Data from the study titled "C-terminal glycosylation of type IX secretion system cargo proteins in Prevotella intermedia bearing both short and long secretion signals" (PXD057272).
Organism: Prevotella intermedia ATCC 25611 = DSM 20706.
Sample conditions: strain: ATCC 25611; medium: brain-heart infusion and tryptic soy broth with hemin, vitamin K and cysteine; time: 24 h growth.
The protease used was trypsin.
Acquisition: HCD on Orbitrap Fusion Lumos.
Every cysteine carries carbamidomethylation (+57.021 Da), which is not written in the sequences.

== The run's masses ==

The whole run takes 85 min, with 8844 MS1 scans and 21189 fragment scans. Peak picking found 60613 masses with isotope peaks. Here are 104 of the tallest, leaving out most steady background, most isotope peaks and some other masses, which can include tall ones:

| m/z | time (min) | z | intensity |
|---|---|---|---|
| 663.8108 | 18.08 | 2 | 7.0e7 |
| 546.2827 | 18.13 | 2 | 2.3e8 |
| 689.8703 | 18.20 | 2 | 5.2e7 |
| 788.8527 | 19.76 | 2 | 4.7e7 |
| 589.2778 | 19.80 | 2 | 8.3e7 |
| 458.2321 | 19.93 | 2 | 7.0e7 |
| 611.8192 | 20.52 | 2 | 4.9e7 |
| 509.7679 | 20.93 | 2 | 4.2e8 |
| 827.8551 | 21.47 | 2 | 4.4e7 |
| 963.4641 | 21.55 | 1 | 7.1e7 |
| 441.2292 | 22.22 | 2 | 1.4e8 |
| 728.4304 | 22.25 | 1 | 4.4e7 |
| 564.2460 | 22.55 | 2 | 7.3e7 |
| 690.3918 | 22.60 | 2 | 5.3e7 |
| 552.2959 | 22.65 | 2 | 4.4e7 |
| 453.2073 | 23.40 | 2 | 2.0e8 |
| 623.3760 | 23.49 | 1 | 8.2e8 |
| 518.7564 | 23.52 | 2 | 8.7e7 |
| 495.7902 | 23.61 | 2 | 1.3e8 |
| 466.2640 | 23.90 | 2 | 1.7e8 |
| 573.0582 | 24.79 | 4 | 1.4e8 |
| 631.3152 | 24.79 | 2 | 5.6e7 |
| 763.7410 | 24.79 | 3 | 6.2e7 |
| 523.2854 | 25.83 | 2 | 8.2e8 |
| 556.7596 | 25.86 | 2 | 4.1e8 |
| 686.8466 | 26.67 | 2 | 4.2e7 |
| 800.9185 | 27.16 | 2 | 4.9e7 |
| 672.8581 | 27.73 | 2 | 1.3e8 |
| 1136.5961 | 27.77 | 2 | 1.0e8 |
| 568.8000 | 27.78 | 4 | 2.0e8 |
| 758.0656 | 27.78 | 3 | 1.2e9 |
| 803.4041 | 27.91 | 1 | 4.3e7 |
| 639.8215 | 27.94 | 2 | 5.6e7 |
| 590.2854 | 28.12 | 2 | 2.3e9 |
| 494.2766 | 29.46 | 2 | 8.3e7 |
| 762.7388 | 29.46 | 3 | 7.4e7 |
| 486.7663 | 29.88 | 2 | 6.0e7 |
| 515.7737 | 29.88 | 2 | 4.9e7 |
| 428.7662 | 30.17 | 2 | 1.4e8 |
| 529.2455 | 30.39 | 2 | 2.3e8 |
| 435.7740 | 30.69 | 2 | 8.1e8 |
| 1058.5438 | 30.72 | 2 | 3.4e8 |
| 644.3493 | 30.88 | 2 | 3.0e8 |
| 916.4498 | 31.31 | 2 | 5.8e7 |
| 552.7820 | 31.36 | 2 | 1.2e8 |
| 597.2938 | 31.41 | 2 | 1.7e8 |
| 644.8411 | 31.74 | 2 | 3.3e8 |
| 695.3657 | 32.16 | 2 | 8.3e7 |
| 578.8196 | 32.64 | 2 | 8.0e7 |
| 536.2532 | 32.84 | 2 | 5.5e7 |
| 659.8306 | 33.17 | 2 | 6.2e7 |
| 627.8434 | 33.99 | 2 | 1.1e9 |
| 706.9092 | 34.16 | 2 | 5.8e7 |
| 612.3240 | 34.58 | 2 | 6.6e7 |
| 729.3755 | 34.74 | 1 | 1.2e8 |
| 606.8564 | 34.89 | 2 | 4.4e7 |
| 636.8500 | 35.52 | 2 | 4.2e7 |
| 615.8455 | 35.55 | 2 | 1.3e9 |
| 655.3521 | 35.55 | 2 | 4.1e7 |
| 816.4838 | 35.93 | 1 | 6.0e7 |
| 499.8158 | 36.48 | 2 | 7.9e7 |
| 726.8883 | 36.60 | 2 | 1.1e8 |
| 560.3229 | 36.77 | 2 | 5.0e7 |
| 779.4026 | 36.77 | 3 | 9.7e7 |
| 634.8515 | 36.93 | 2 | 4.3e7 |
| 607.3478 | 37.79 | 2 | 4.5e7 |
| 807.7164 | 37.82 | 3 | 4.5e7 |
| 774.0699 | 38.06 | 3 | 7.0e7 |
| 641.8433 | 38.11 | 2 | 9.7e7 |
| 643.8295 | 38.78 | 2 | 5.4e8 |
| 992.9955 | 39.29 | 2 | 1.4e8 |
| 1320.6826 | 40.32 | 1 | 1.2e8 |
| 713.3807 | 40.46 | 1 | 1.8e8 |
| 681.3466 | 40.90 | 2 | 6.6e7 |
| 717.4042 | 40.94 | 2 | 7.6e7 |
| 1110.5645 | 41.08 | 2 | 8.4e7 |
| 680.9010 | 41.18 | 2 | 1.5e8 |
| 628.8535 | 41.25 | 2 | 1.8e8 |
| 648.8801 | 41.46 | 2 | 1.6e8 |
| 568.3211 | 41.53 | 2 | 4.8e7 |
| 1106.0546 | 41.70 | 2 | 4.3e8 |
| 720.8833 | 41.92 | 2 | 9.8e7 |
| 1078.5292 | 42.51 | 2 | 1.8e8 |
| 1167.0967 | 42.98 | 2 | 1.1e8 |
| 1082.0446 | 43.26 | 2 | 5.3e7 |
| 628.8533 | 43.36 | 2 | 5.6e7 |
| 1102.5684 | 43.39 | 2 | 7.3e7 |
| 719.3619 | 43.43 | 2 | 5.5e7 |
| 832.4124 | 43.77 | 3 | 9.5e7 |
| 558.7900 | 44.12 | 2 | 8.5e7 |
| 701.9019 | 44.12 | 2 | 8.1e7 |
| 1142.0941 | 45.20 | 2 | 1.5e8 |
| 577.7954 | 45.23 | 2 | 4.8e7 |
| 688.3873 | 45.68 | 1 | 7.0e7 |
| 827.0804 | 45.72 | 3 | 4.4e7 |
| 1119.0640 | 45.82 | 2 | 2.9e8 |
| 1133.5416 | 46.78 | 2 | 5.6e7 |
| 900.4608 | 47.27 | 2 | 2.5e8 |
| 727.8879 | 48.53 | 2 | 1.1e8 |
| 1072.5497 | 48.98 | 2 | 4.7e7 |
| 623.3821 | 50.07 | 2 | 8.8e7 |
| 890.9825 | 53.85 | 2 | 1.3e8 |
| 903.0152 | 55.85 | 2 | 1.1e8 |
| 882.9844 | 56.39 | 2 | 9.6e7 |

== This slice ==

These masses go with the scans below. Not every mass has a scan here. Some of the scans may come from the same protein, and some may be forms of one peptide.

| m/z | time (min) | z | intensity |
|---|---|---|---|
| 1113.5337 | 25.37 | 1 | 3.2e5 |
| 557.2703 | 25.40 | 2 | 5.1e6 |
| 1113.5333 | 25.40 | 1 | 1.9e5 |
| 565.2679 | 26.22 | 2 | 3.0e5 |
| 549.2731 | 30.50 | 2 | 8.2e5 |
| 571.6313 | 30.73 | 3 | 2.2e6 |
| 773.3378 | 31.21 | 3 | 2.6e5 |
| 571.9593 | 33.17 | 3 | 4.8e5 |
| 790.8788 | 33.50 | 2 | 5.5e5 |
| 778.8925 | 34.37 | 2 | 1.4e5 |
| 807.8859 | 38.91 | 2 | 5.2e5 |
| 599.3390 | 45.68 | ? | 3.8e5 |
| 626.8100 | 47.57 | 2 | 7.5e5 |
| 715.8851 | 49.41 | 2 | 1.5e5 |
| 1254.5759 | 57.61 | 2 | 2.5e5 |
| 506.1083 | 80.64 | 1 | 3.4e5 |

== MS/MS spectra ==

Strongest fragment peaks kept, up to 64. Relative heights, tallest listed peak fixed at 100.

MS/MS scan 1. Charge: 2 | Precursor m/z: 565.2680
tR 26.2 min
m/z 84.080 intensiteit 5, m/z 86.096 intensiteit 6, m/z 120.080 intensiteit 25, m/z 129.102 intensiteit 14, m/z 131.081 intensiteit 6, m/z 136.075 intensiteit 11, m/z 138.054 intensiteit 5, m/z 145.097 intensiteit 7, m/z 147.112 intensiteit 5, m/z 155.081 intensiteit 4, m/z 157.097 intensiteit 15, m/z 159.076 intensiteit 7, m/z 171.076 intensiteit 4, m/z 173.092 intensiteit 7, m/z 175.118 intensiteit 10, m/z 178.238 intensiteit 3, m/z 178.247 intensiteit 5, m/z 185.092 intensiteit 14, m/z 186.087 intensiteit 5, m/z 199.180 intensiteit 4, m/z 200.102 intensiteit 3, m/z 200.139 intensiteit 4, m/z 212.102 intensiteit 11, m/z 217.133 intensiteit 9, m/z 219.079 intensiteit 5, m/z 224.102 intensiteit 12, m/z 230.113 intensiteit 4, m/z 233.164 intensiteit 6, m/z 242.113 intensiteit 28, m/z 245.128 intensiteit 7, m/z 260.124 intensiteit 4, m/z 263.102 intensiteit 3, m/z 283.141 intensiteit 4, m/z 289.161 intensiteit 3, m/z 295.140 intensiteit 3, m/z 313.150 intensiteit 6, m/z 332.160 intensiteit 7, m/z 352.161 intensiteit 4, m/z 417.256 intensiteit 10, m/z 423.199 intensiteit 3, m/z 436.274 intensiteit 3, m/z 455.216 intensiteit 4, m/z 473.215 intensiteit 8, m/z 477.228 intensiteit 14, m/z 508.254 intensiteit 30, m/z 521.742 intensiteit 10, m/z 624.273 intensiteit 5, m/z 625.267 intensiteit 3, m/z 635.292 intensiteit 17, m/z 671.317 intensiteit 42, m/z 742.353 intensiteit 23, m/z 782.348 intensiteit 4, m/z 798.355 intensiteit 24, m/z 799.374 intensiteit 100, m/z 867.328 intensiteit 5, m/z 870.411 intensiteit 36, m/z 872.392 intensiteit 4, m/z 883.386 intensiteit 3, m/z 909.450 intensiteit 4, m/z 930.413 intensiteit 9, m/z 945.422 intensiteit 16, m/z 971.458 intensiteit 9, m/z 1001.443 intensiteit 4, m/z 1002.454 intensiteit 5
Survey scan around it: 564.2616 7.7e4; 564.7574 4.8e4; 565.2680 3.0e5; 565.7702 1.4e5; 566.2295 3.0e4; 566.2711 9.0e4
ID: ASTAGAYGM[+31.9898]LR - 90%
Protein: Lipoprotein (CTM62_05550, A0A2D3L6R8)
Ion assignments: L/I immonium (86.096) | a2 (131.081) | Y immonium (136.075) | internal TA-CO (145.097) | internal TA-H2O (155.081) | b2 (159.076) | internal TA (173.092) | y1 (175.118) | internal AGA (200.102) | internal TAG-H2O (212.102) | internal TAG (230.113) | b3-H2O (242.113) | b3 (260.124) | b4-H2O (313.150) | y9-H2O++ (477.228) | y4 (508.254) | y5 (671.317) | y6 (742.353) | y7-NH3 (782.348) | y7 (799.374) | y8 (870.411) | y9 (971.458)

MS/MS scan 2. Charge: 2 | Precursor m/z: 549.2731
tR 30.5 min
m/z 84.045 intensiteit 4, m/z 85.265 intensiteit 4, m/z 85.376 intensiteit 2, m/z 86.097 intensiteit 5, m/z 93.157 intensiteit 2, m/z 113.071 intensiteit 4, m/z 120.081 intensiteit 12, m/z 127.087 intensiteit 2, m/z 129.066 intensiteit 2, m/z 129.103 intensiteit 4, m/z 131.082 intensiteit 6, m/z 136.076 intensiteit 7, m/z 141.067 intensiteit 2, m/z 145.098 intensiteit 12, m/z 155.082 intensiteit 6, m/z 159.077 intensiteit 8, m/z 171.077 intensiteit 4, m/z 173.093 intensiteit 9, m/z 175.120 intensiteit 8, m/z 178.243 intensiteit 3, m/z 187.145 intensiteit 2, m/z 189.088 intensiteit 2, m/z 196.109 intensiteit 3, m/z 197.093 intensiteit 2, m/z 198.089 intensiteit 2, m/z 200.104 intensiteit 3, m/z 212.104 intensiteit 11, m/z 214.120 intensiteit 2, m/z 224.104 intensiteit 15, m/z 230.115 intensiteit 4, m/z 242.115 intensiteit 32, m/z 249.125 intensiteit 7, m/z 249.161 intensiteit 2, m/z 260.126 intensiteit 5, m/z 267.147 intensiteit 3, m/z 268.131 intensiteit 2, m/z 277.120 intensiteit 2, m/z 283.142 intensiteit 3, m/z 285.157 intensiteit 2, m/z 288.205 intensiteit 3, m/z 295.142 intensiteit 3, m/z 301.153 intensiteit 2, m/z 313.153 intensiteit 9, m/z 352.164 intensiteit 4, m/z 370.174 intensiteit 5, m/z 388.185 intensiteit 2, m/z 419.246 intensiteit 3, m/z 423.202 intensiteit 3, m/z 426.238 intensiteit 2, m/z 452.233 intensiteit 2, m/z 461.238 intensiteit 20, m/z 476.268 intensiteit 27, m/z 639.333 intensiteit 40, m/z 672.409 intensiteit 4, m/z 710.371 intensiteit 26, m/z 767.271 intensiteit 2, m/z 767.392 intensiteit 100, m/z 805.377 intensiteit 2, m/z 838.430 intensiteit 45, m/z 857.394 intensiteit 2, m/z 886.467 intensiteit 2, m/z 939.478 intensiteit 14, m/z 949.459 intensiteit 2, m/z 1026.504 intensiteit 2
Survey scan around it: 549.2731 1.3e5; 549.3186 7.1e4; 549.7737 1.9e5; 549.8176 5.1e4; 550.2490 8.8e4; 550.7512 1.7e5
Relative to scan 1, this peptide measures about 31.99 Da lighter. The peaks in common include scan 1's b2, b3 and y1. Shifted by that mass: that scan's y4 to 476.268, y5 to 639.333, y6 to 710.371, y7 to 767.392, y8 to 838.430.
ID: ASTAGAYGMLR - 99%
Protein: Lipoprotein (CTM62_05550, A0A2D3L6R8)
Ion assignments: L/I immonium (86.097) | internal AG (129.066) | a2 (131.082) | Y immonium (136.076) | b2-H2O (141.067) | internal TA-CO (145.098) | internal TA-H2O (155.082) | b2 (159.077) | internal ST-H2O (171.077) | internal TA (173.093) | y1 (175.120) | internal ST (189.088) | internal AGA (200.104) | internal TAG-H2O (212.104) | internal TAG (230.115) | b3-H2O (242.115) | b3 (260.126) | y2 (288.205) | internal TAGA (301.153) | b4-H2O (313.153) | b5-H2O (370.174) | b5 (388.185) | y3 (419.246) | y9-H2O++ (461.238) | y4 (476.268) | y5 (639.333) | y6 (710.371) | y7 (767.392) | y8 (838.430) | y9 (939.478) | y10 (1026.504)

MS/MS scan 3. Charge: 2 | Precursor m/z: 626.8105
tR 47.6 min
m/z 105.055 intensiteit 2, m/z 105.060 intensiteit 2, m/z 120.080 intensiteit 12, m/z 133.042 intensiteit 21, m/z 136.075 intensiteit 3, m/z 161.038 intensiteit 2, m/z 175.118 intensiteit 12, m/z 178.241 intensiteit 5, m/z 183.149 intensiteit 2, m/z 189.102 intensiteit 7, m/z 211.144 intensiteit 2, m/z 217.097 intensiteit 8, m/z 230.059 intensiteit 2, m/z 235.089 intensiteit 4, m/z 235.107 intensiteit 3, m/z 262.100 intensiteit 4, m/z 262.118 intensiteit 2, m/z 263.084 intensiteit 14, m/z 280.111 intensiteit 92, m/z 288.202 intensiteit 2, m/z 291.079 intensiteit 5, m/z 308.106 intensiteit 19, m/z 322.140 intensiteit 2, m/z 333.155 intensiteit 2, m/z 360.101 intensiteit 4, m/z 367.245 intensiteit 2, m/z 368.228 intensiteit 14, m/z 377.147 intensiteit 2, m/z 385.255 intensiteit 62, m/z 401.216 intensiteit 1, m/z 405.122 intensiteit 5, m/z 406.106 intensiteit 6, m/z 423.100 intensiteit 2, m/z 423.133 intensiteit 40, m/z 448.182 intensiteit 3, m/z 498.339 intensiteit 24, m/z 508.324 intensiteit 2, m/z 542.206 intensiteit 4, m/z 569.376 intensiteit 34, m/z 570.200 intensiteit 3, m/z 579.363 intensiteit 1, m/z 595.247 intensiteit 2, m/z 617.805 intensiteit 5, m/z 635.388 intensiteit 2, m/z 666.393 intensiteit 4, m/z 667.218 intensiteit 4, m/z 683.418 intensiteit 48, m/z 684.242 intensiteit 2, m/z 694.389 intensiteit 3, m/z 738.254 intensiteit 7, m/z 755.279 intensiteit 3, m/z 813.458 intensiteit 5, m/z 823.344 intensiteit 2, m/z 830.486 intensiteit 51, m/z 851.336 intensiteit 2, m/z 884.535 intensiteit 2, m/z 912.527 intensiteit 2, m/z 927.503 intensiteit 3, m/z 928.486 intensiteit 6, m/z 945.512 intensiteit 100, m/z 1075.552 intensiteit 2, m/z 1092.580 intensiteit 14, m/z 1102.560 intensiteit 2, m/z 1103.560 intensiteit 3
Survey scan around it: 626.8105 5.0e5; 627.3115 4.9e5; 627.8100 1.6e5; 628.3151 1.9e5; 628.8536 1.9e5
ID: CFDFNALPIR - 99%
Protein: Lipoprotein (CTM62_05550, A0A2D3L6R8)
Ion assignments: F immonium (120.080) | a1 (133.042) | y1 (175.118) | internal LP-CO (183.149) | internal LP (211.144) | internal FN (262.118) | a2 (280.111) | y2 (288.202) | b2 (308.106) | internal FNA (333.155) | y3-H2O (367.245) | y3-NH3 (368.228) | internal DFN (377.147) | y3 (385.255) | b3-H2O (405.122) | b3 (423.133) | internal DFNA (448.182) | y4 (498.339) | a4 (542.206) | y5 (569.376) | b4 (570.200) | parent-H2O++ (617.805) | y6-NH3 (666.393) | b5-NH3 (667.218) | y6 (683.418) | b5 (684.242) | b6-NH3 (738.254) | b6 (755.279) | y7-NH3 (813.458) | y7 (830.486) | b7-NH3 (851.336) | y8-H2O (927.503) | y8-NH3 (928.486) | y8 (945.512) | y9-NH3 (1075.552) | y9 (1092.580)

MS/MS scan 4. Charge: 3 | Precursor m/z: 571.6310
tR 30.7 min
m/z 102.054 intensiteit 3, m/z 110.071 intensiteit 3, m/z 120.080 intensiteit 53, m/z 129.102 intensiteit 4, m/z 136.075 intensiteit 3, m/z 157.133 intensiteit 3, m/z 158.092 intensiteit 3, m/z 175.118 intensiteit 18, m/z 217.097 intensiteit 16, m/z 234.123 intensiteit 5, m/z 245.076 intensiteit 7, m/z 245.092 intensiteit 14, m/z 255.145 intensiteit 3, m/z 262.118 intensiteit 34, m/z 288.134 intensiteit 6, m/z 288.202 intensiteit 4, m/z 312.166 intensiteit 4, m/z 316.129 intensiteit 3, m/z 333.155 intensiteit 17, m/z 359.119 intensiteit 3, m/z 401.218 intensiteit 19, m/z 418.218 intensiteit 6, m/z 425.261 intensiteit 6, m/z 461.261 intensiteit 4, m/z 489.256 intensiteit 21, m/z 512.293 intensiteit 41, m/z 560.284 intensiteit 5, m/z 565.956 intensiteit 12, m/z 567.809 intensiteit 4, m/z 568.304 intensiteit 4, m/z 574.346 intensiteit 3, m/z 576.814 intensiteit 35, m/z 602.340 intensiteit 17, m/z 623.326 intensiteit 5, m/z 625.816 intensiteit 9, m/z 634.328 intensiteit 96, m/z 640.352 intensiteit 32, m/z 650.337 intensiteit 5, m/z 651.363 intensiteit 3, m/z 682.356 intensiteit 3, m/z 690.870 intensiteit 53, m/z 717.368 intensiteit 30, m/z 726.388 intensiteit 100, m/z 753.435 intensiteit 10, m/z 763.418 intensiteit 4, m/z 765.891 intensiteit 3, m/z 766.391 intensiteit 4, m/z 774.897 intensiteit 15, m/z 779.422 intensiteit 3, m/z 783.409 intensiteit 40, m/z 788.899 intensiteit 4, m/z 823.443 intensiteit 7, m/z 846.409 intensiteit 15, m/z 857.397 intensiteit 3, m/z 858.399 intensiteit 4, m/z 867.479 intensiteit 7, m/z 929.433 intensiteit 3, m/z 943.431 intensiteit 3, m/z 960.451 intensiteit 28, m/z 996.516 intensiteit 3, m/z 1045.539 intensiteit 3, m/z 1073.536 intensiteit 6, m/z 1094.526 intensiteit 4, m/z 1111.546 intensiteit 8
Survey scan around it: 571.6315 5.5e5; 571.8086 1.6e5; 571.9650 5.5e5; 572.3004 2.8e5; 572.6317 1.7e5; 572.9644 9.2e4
ID: no peptide assigned

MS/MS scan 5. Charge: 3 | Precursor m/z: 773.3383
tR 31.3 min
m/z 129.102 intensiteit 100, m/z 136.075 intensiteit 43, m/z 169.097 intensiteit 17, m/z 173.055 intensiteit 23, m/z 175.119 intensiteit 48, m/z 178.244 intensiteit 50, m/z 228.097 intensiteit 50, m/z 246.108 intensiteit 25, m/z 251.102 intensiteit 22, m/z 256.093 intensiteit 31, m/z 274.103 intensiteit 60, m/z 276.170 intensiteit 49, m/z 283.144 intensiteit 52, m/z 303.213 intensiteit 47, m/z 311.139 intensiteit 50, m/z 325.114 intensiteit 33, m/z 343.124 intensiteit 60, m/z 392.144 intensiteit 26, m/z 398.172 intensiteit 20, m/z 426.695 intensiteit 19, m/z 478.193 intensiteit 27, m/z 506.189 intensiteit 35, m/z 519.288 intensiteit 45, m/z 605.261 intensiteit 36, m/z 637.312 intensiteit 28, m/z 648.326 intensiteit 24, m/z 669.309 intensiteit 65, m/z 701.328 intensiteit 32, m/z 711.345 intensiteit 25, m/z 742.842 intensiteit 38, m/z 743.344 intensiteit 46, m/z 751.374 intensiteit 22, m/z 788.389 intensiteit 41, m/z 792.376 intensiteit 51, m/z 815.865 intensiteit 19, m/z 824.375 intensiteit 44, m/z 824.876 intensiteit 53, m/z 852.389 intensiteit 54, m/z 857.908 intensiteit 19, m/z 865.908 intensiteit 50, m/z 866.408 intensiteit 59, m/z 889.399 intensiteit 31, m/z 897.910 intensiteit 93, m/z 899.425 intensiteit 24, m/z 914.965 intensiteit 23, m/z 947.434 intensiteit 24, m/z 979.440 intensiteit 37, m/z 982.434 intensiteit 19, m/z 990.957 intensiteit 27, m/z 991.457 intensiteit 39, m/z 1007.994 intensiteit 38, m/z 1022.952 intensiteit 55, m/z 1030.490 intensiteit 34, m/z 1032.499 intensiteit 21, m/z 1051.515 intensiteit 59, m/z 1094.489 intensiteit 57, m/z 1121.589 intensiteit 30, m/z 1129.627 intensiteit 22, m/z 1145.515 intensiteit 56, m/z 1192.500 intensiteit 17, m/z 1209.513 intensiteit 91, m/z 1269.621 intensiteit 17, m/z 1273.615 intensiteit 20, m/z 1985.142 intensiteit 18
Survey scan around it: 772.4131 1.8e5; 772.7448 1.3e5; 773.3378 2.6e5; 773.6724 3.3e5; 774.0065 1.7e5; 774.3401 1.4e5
ID: DGTSYFYFKN[+0.9840]NQGM[+15.9949]ESEKR - 90%; alternatively DGTSYFYFKNNQ[+0.9840]GM[+15.9949]ESEKR - 5%
The fragments leave the site open.
Protein: Lipoprotein (CTM62_05550, A0A2D3L6R8)
Ion assignments (first sequence): Y immonium (136.075) | b2 (173.055) | y1 (175.119) | a3 (246.108) | internal SY (251.102) | b3-H2O (256.093) | b3 (274.103) | internal FK (276.170) | internal YF-CO (283.144) | y2 (303.213) | internal YF (311.139) | b4-H2O (343.124) | internal SYF (398.172) | y7++ (426.695) | b5-H2O (506.189) | y4 (519.288) | y10++ (605.261) | y11-CH4SO++ (637.312) | y5 (648.326) | y11++ (669.309) | y12++ (742.842) | y12++ isotope (743.344) | y7-CH4SO (788.389) | y13-CH4SO++ (792.376) | y13-NH3++ (815.865) | y13++ (824.375) | y13++ isotope (824.876) | y7 (852.389) | y14-CH4SO++ (865.908) | y14-CH4SO++ isotope (866.408) | y14-NH3++ (889.399) | y14++ (897.910) | y15-CH4SO++ (947.434) | y15++ (979.440) | y16-CH4SO++ (990.957) | y16-CH4SO++ isotope (991.457) | y16++ (1022.952) | y9-CH4SO (1030.490) | y9 (1094.489) | y10-CH4SO (1145.515) | y10 (1209.513) | y11-CH4SO (1273.615)

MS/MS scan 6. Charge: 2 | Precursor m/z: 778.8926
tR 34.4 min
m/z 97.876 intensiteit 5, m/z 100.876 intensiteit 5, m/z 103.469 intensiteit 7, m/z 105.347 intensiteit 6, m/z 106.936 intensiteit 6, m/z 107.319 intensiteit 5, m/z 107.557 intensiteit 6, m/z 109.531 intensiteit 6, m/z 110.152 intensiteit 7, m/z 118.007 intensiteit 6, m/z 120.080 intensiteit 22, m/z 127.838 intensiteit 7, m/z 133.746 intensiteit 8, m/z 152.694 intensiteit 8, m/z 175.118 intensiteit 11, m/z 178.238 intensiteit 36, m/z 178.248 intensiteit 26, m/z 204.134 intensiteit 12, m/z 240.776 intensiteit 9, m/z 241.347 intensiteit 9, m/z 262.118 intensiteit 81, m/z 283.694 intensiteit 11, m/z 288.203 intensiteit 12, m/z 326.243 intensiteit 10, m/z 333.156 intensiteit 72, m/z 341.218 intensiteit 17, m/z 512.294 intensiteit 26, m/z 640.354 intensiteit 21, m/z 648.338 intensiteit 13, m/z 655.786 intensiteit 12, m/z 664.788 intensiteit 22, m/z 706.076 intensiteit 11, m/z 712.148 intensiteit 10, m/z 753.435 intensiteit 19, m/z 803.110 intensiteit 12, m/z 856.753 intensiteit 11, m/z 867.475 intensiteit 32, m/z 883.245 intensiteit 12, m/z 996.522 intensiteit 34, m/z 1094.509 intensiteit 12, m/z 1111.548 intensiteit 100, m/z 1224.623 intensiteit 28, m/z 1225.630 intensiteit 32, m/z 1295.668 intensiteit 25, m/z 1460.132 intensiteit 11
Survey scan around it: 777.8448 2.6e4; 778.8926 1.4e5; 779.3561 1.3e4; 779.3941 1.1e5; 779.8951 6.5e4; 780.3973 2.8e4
ID: FNAIDENLQSHLR - 99%
Protein: Lipoprotein (CTM62_05550, A0A2D3L6R8)
Ion assignments: F immonium (120.080) | y1 (175.118) | b2 (262.118) | y2 (288.203) | b3 (333.156) | y4 (512.294) | y5 (640.354) | y11++ (648.338) | y6 (753.435) | y7 (867.475) | y8 (996.522) | y9 (1111.548) | y10 (1224.623) | y10 isotope (1225.630) | y11 (1295.668)

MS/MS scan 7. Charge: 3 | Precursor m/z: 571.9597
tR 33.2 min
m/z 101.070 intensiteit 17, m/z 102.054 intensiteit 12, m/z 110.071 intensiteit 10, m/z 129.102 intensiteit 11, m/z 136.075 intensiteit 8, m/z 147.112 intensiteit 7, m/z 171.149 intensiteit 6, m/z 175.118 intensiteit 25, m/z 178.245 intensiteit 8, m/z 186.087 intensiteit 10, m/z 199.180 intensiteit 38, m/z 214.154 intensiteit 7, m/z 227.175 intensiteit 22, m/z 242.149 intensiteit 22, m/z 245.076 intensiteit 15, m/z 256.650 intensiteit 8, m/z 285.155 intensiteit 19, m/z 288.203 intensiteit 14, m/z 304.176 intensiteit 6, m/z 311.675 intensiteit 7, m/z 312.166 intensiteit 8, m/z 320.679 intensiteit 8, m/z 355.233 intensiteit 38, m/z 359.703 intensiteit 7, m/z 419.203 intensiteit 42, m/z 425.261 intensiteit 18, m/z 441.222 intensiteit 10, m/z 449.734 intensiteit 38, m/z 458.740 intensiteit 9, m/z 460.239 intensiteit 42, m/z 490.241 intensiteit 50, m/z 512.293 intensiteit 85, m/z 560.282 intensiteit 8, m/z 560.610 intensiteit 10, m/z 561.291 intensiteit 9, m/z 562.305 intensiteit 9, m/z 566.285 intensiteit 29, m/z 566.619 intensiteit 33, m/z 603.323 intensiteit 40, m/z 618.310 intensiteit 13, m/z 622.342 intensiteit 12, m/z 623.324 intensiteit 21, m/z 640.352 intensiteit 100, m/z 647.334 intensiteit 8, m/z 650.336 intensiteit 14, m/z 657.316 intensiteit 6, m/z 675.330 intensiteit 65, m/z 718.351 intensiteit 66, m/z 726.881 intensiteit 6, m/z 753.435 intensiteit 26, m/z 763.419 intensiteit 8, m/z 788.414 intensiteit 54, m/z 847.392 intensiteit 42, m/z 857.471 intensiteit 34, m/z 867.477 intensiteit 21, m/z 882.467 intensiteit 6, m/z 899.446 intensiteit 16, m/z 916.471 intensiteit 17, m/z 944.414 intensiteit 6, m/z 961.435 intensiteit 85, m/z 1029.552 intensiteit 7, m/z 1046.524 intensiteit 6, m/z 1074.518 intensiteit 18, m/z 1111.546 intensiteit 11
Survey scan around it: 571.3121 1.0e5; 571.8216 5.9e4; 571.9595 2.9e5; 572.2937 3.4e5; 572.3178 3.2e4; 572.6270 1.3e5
Against scan 6, this peptide measures about 157.09 Da heavier. The peaks in common include scan 6's y1, y2, y4, y5, y6, y7 and y9. Shifted by that mass: scan 6's b2 to 419.203 (b3 here), b3 to 490.241 (b4 here).
ID: RFN[+0.9840]AIDENLQSHLR - 99%
Protein: Lipoprotein (CTM62_05550, A0A2D3L6R8)
Ion assignments: Q immonium (101.070) | E immonium (102.054) | H immonium (110.071) | y1 (175.118) | internal LQ-CO (214.154) | internal LQ (242.149) | internal DE (245.076) | y4++ (256.650) | y2 (288.203) | b2 (304.176) | y5-H2O++ (311.675) | y5-NH3++ (312.166) | y5++ (320.679) | b3 (419.203) | y3 (425.261) | b4 (490.241) | y4 (512.293) | parent-NH3+++ (566.285) | parent-NH3+++ isotope (566.619) | b5 (603.323) | y5-H2O (622.342) | y5-NH3 (623.324) | y5 (640.352) | b6 (718.351) | y6 (753.435) | b7 (847.392) | y7 (867.477) | b8-NH3 (944.414) | b8 (961.435) | a9 (1046.524) | b9 (1074.518) | y9 (1111.546)

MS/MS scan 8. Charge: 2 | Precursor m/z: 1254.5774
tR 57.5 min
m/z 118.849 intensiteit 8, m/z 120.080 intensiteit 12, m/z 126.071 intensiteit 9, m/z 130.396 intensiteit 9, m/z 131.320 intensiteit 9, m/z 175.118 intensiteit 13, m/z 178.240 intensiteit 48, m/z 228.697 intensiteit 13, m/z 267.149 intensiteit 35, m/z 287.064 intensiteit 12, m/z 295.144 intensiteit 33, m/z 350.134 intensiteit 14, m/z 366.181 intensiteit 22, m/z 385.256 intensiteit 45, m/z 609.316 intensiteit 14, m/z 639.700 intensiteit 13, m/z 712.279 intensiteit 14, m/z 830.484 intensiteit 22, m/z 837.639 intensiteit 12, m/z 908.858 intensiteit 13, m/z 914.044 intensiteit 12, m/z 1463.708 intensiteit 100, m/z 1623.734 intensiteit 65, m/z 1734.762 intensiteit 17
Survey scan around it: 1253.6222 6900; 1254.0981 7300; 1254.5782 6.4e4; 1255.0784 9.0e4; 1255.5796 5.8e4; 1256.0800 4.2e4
Relative to scan 3, the neutral mass is about 1255.53 Da heavier. Shared peaks include scan 3's y1, y3 and y7.
ID: FFAYDLQCPNCFDFNALPIR - 90%
Protein: Lipoprotein (CTM62_05550, A0A2D3L6R8)
Ion assignments: F immonium (120.080) | y1 (175.118) | a2 (267.149) | b2 (295.144) | internal AYD (350.134) | b3 (366.181) | y3 (385.256) | y7 (830.484) | y12 (1463.708) | y13 (1623.734) | y14-NH3 (1734.762)

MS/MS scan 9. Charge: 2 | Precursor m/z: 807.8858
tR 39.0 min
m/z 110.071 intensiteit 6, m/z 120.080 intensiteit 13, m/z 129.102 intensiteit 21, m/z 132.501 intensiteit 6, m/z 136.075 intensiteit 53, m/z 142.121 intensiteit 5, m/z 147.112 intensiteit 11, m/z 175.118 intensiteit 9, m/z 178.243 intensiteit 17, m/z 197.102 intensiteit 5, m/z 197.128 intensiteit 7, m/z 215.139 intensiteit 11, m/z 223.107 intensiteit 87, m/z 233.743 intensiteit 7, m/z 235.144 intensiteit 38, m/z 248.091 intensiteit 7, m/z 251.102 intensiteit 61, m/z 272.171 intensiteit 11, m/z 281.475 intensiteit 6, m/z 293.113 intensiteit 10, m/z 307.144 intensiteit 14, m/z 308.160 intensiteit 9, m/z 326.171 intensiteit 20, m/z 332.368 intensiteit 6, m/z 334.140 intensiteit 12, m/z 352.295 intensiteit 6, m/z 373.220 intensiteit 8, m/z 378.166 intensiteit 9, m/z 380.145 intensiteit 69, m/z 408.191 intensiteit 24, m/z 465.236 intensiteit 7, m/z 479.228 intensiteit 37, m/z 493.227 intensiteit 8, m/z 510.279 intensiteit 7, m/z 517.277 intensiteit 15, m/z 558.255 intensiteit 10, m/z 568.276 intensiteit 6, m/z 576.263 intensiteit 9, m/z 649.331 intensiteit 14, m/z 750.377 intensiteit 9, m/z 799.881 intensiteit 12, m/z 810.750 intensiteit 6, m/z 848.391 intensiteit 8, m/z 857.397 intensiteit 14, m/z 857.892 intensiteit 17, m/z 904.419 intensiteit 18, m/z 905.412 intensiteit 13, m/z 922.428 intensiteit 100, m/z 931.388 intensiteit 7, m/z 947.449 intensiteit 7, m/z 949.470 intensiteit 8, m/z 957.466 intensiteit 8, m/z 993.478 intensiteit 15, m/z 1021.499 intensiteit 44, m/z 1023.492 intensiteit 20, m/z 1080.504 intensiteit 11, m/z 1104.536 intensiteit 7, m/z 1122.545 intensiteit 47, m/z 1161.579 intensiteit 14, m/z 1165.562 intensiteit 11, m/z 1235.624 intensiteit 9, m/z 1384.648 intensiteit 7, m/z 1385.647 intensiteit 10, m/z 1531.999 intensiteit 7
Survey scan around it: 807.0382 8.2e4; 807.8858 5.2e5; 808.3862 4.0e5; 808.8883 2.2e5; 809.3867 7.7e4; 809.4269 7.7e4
ID: SYELTVN[+0.9840]GTGIATCK - 95%
Protein: Lipoprotein (CTM62_05550, A0A2D3L6R8)
Ion assignments: y1-H2O (129.102) | Y immonium (136.075) | y1 (147.112) | internal LT-H2O (197.128) | internal LT (215.139) | a2 (223.107) | b2 (251.102) | internal YE (293.113) | y2 (307.144) | b3 (380.145) | y3 (408.191) | a4 (465.236) | y4 (479.228) | b4 (493.227) | b5-H2O (576.263) | y6 (649.331) | y7 (750.377) | y9-H2O (904.419) | y9-NH3 (905.412) | y9 (922.428) | y10 (1021.499) | y11-H2O (1104.536) | y11 (1122.545) | y12 (1235.624)

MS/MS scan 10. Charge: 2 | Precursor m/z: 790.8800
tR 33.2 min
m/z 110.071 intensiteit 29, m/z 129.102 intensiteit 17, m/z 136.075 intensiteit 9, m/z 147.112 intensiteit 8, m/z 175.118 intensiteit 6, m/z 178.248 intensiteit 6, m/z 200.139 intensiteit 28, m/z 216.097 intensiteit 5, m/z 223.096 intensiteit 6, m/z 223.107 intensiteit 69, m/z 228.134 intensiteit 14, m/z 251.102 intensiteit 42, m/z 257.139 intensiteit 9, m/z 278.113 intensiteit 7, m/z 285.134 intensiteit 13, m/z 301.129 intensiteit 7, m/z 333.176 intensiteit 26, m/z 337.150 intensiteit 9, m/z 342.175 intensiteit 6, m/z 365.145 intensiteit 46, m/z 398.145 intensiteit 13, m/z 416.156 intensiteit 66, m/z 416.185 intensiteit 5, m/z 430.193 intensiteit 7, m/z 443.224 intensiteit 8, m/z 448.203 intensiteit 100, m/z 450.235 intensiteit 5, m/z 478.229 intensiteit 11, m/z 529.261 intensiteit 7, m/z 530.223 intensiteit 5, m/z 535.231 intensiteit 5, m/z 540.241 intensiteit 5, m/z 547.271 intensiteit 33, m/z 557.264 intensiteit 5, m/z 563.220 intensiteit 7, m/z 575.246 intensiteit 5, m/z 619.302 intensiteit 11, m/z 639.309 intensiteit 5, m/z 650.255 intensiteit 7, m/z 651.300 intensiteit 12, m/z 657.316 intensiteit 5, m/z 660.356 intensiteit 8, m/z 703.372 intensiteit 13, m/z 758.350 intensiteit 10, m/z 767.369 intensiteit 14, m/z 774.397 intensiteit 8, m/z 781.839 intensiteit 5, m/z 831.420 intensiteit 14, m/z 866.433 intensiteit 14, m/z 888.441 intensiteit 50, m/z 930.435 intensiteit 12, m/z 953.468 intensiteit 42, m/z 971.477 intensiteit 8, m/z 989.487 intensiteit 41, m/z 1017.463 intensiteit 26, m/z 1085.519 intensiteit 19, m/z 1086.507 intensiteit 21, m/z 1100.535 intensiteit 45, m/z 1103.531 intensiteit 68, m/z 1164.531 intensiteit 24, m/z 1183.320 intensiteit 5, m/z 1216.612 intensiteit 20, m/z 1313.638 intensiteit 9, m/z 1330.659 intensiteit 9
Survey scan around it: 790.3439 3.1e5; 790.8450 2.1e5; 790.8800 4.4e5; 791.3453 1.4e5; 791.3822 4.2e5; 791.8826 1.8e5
ID: SYNLNTGGNIVS[+27.9949]GEK - 90%
Protein: Lipoprotein (CTM62_05550, A0A2D3L6R8)
Ion assignments: y1-H2O (129.102) | Y immonium (136.075) | y1 (147.112) | internal NL-CO (200.139) | internal NT (216.097) | a2 (223.107) | internal NL (228.134) | b2 (251.102) | internal YN (278.113) | y3 (333.176) | a3 (337.150) | internal NLN (342.175) | b3 (365.145) | y4-H2O (430.193) | internal NLNT (443.224) | y4 (448.203) | a4 (450.235) | b4 (478.229) | y5-H2O (529.261) | y5 (547.271) | b5-NH3 (575.246) | y13-NH3++ (657.316) | y6 (660.356) | y7 (774.397) | y8 (831.420) | y9 (888.441) | y10-H2O (971.477) | y10 (989.487) | b10-NH3 (1017.463) | y11-H2O (1085.519) | y11-NH3 (1086.507) | y11 (1103.531) | y12 (1216.612) | y13-NH3 (1313.638) | y13 (1330.659)

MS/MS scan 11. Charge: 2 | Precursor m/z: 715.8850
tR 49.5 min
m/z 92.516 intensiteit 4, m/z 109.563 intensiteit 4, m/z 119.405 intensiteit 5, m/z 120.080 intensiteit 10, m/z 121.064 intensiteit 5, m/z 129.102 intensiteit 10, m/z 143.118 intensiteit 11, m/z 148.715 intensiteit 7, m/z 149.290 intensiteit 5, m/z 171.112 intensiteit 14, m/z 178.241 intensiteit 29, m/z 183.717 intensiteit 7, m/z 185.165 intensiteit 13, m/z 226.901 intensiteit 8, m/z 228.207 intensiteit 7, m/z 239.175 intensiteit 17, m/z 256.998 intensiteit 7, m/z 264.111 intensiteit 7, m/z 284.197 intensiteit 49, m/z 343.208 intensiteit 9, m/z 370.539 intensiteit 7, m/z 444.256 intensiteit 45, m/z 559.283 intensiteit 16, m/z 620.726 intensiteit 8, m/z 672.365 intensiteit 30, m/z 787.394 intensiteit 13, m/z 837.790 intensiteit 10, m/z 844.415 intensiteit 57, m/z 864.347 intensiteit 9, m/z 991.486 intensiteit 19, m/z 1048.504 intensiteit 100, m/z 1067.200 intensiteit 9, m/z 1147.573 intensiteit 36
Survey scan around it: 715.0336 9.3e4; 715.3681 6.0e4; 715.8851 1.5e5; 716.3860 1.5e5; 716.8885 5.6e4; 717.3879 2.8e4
ID: GLIVGFGN[+0.9840]LDTPAR - 99%
Protein: Lipoprotein (CTM62_05550, A0A2D3L6R8)
Ion assignments: F immonium (120.080) | a2 (143.118) | b2 (171.112) | b3 (284.197) | y3 (343.208) | y4 (444.256) | y5 (559.283) | y6 (672.365) | y7 (787.394) | y8 (844.415) | y9 (991.486) | y10 (1048.504) | y11 (1147.573)

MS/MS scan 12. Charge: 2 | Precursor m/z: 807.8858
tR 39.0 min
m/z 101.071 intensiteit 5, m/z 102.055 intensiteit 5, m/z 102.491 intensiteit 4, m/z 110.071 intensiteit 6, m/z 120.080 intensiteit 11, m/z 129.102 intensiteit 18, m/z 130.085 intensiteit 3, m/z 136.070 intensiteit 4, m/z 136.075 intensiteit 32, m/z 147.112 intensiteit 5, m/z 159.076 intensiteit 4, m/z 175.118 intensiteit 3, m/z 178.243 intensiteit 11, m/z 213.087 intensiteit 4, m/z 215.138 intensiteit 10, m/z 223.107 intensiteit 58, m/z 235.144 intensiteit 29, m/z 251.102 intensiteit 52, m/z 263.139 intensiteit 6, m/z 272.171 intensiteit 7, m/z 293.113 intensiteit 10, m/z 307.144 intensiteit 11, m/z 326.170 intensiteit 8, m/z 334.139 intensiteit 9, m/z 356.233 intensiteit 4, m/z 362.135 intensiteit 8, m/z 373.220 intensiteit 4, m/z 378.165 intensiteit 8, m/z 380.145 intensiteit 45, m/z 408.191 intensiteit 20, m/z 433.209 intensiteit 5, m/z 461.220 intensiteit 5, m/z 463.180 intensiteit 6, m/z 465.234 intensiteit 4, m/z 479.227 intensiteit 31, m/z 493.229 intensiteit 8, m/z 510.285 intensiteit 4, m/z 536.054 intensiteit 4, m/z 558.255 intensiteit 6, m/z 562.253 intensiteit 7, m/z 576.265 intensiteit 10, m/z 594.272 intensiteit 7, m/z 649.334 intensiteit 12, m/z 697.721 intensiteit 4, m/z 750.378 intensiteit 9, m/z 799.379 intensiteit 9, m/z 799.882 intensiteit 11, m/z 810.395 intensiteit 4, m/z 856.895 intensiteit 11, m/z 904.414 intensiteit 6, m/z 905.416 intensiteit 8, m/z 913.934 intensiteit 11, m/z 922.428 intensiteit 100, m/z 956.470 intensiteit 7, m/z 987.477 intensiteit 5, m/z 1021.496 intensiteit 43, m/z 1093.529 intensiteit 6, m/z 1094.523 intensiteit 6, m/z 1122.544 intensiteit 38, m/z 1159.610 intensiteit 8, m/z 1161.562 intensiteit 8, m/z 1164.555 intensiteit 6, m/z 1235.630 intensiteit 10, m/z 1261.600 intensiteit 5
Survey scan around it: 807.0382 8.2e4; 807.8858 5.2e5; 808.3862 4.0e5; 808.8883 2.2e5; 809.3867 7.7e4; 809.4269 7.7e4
The same precursor as scan 9 and at about the same time. Shared peaks include that scan's y3, y4, y6, y7, y9, y10, y11 and y12.
ID: SYELTVN[+0.9840]GTGIATCK - 95%
Protein: Lipoprotein (CTM62_05550, A0A2D3L6R8)
Ion assignments: E immonium (102.055) | y1-H2O (129.102) | y1-NH3 (130.085) | Y immonium (136.075) | y1 (147.112) | internal GT (159.076) | internal LT (215.138) | a2 (223.107) | b2 (251.102) | internal YE (293.113) | y2 (307.144) | b3-H2O (362.135) | b3 (380.145) | y3 (408.191) | y4-H2O (461.220) | a4 (465.234) | y4 (479.227) | b4 (493.229) | b5-H2O (576.265) | b5 (594.272) | y6 (649.334) | y7 (750.378) | parent-NH3++ (799.379) | parent-NH3++ isotope (799.882) | y9-H2O (904.414) | y9 (922.428) | y10 (1021.496) | y11 (1122.544) | y12 (1235.630)

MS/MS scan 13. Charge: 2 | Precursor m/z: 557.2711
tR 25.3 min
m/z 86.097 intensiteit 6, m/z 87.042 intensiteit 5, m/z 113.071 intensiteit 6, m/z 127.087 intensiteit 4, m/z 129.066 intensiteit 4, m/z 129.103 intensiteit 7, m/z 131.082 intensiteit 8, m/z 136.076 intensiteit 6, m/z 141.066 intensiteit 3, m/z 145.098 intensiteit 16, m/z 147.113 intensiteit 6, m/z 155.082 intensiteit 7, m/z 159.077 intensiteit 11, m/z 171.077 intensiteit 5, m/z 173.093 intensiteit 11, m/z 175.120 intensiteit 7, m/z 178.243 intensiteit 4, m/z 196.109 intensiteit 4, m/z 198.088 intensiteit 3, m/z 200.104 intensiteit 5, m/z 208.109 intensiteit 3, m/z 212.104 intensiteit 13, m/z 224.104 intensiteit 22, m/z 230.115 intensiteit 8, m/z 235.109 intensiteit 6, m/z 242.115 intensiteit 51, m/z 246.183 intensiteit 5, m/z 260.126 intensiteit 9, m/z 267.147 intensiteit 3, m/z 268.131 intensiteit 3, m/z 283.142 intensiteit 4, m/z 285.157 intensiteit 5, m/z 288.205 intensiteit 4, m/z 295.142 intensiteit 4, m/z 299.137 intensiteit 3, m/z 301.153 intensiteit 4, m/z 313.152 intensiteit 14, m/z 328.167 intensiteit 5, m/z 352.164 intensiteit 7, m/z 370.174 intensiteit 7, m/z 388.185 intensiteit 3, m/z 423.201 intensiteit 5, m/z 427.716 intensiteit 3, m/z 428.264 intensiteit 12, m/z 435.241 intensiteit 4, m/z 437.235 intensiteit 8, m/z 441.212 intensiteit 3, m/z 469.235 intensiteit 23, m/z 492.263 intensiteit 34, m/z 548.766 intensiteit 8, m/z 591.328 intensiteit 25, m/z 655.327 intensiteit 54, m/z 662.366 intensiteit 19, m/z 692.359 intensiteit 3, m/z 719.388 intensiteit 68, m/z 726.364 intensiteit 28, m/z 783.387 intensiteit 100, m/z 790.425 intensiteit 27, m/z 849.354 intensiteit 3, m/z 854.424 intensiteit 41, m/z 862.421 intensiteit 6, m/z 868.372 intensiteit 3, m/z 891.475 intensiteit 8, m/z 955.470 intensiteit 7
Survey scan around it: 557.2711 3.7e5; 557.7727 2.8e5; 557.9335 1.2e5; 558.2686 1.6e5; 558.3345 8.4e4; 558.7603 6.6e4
Relative to scan 2, this peptide measures about 16.00 Da heavier. Recurring here: that scan's b2, b3, b5, y1 and y2. Shifted by that mass: scan 2's y3 to 435.241, y4 to 492.263, y5 to 655.327, y6 to 726.364, y7 to 783.387.
ID: ASTAGAYGM[+15.9949]LR - 99%
Protein: Lipoprotein (CTM62_05550, A0A2D3L6R8)
Ion assignments: L/I immonium (86.097) | internal AG (129.066) | a2 (131.082) | Y immonium (136.076) | b2-H2O (141.066) | internal TA-CO (145.098) | internal TA-H2O (155.082) | b2 (159.077) | internal TA (173.093) | y1 (175.120) | internal AGA (200.104) | internal TAG-H2O (212.104) | internal TAG (230.115) | internal AY (235.109) | b3-H2O (242.115) | b3 (260.126) | y2 (288.205) | internal TAGA (301.153) | b4-H2O (313.152) | y5++ (328.167) | b5-H2O (370.174) | b5 (388.185) | y8++ (427.716) | y4-CH4SO (428.264) | y3 (435.241) | b6-H2O (441.212) | y9-H2O++ (469.235) | y4 (492.263) | parent-NH3++ (548.766) | y5-CH4SO (591.328) | y5 (655.327) | y6-CH4SO (662.366) | y7-CH4SO (719.388) | y6 (726.364) | y7 (783.387) | y8-CH4SO (790.425) | y8 (854.424) | y9-CH4SO (891.475) | y9 (955.470)

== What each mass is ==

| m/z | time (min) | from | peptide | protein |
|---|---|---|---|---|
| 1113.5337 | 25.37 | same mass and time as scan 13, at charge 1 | ASTAGAYGM[+15.9949]LR | Lipoprotein (A0A2D3L6R8) |
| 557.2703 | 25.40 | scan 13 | ASTAGAYGM[+15.9949]LR | Lipoprotein (A0A2D3L6R8) |
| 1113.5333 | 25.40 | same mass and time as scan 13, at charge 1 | ASTAGAYGM[+15.9949]LR | Lipoprotein (A0A2D3L6R8) |
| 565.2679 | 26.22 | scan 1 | ASTAGAYGM[+31.9898]LR | Lipoprotein (A0A2D3L6R8) |
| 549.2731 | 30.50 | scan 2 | ASTAGAYGMLR | Lipoprotein (A0A2D3L6R8) |
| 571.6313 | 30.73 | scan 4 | not assigned | - |
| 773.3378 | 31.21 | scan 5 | DGTSYFYFKN[+0.9840]NQGM[+15.9949]ESEKR (site uncertain) | Lipoprotein (A0A2D3L6R8) |
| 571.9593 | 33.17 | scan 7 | RFN[+0.9840]AIDENLQSHLR | Lipoprotein (A0A2D3L6R8) |
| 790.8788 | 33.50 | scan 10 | SYNLNTGGNIVS[+27.9949]GEK | Lipoprotein (A0A2D3L6R8) |
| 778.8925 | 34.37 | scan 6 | FNAIDENLQSHLR | Lipoprotein (A0A2D3L6R8) |
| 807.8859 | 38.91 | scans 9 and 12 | SYELTVN[+0.9840]GTGIATCK | Lipoprotein (A0A2D3L6R8) |
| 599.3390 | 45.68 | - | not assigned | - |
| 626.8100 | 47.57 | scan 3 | CFDFNALPIR | Lipoprotein (A0A2D3L6R8) |
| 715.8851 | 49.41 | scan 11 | GLIVGFGN[+0.9840]LDTPAR | Lipoprotein (A0A2D3L6R8) |
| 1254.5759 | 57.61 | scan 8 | FFAYDLQCPNCFDFNALPIR | Lipoprotein (A0A2D3L6R8) |
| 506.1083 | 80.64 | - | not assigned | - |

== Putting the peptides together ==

- Scans 1, 2, 3, 5, 6, 7, 8, 9, 10, 11, 12 and 13: 9 peptides of Lipoprotein (CTM62_05550, A0A2D3L6R8). These scans cover residues 71-102, 108-156, 161-175 and 184-194 of its 196 residues.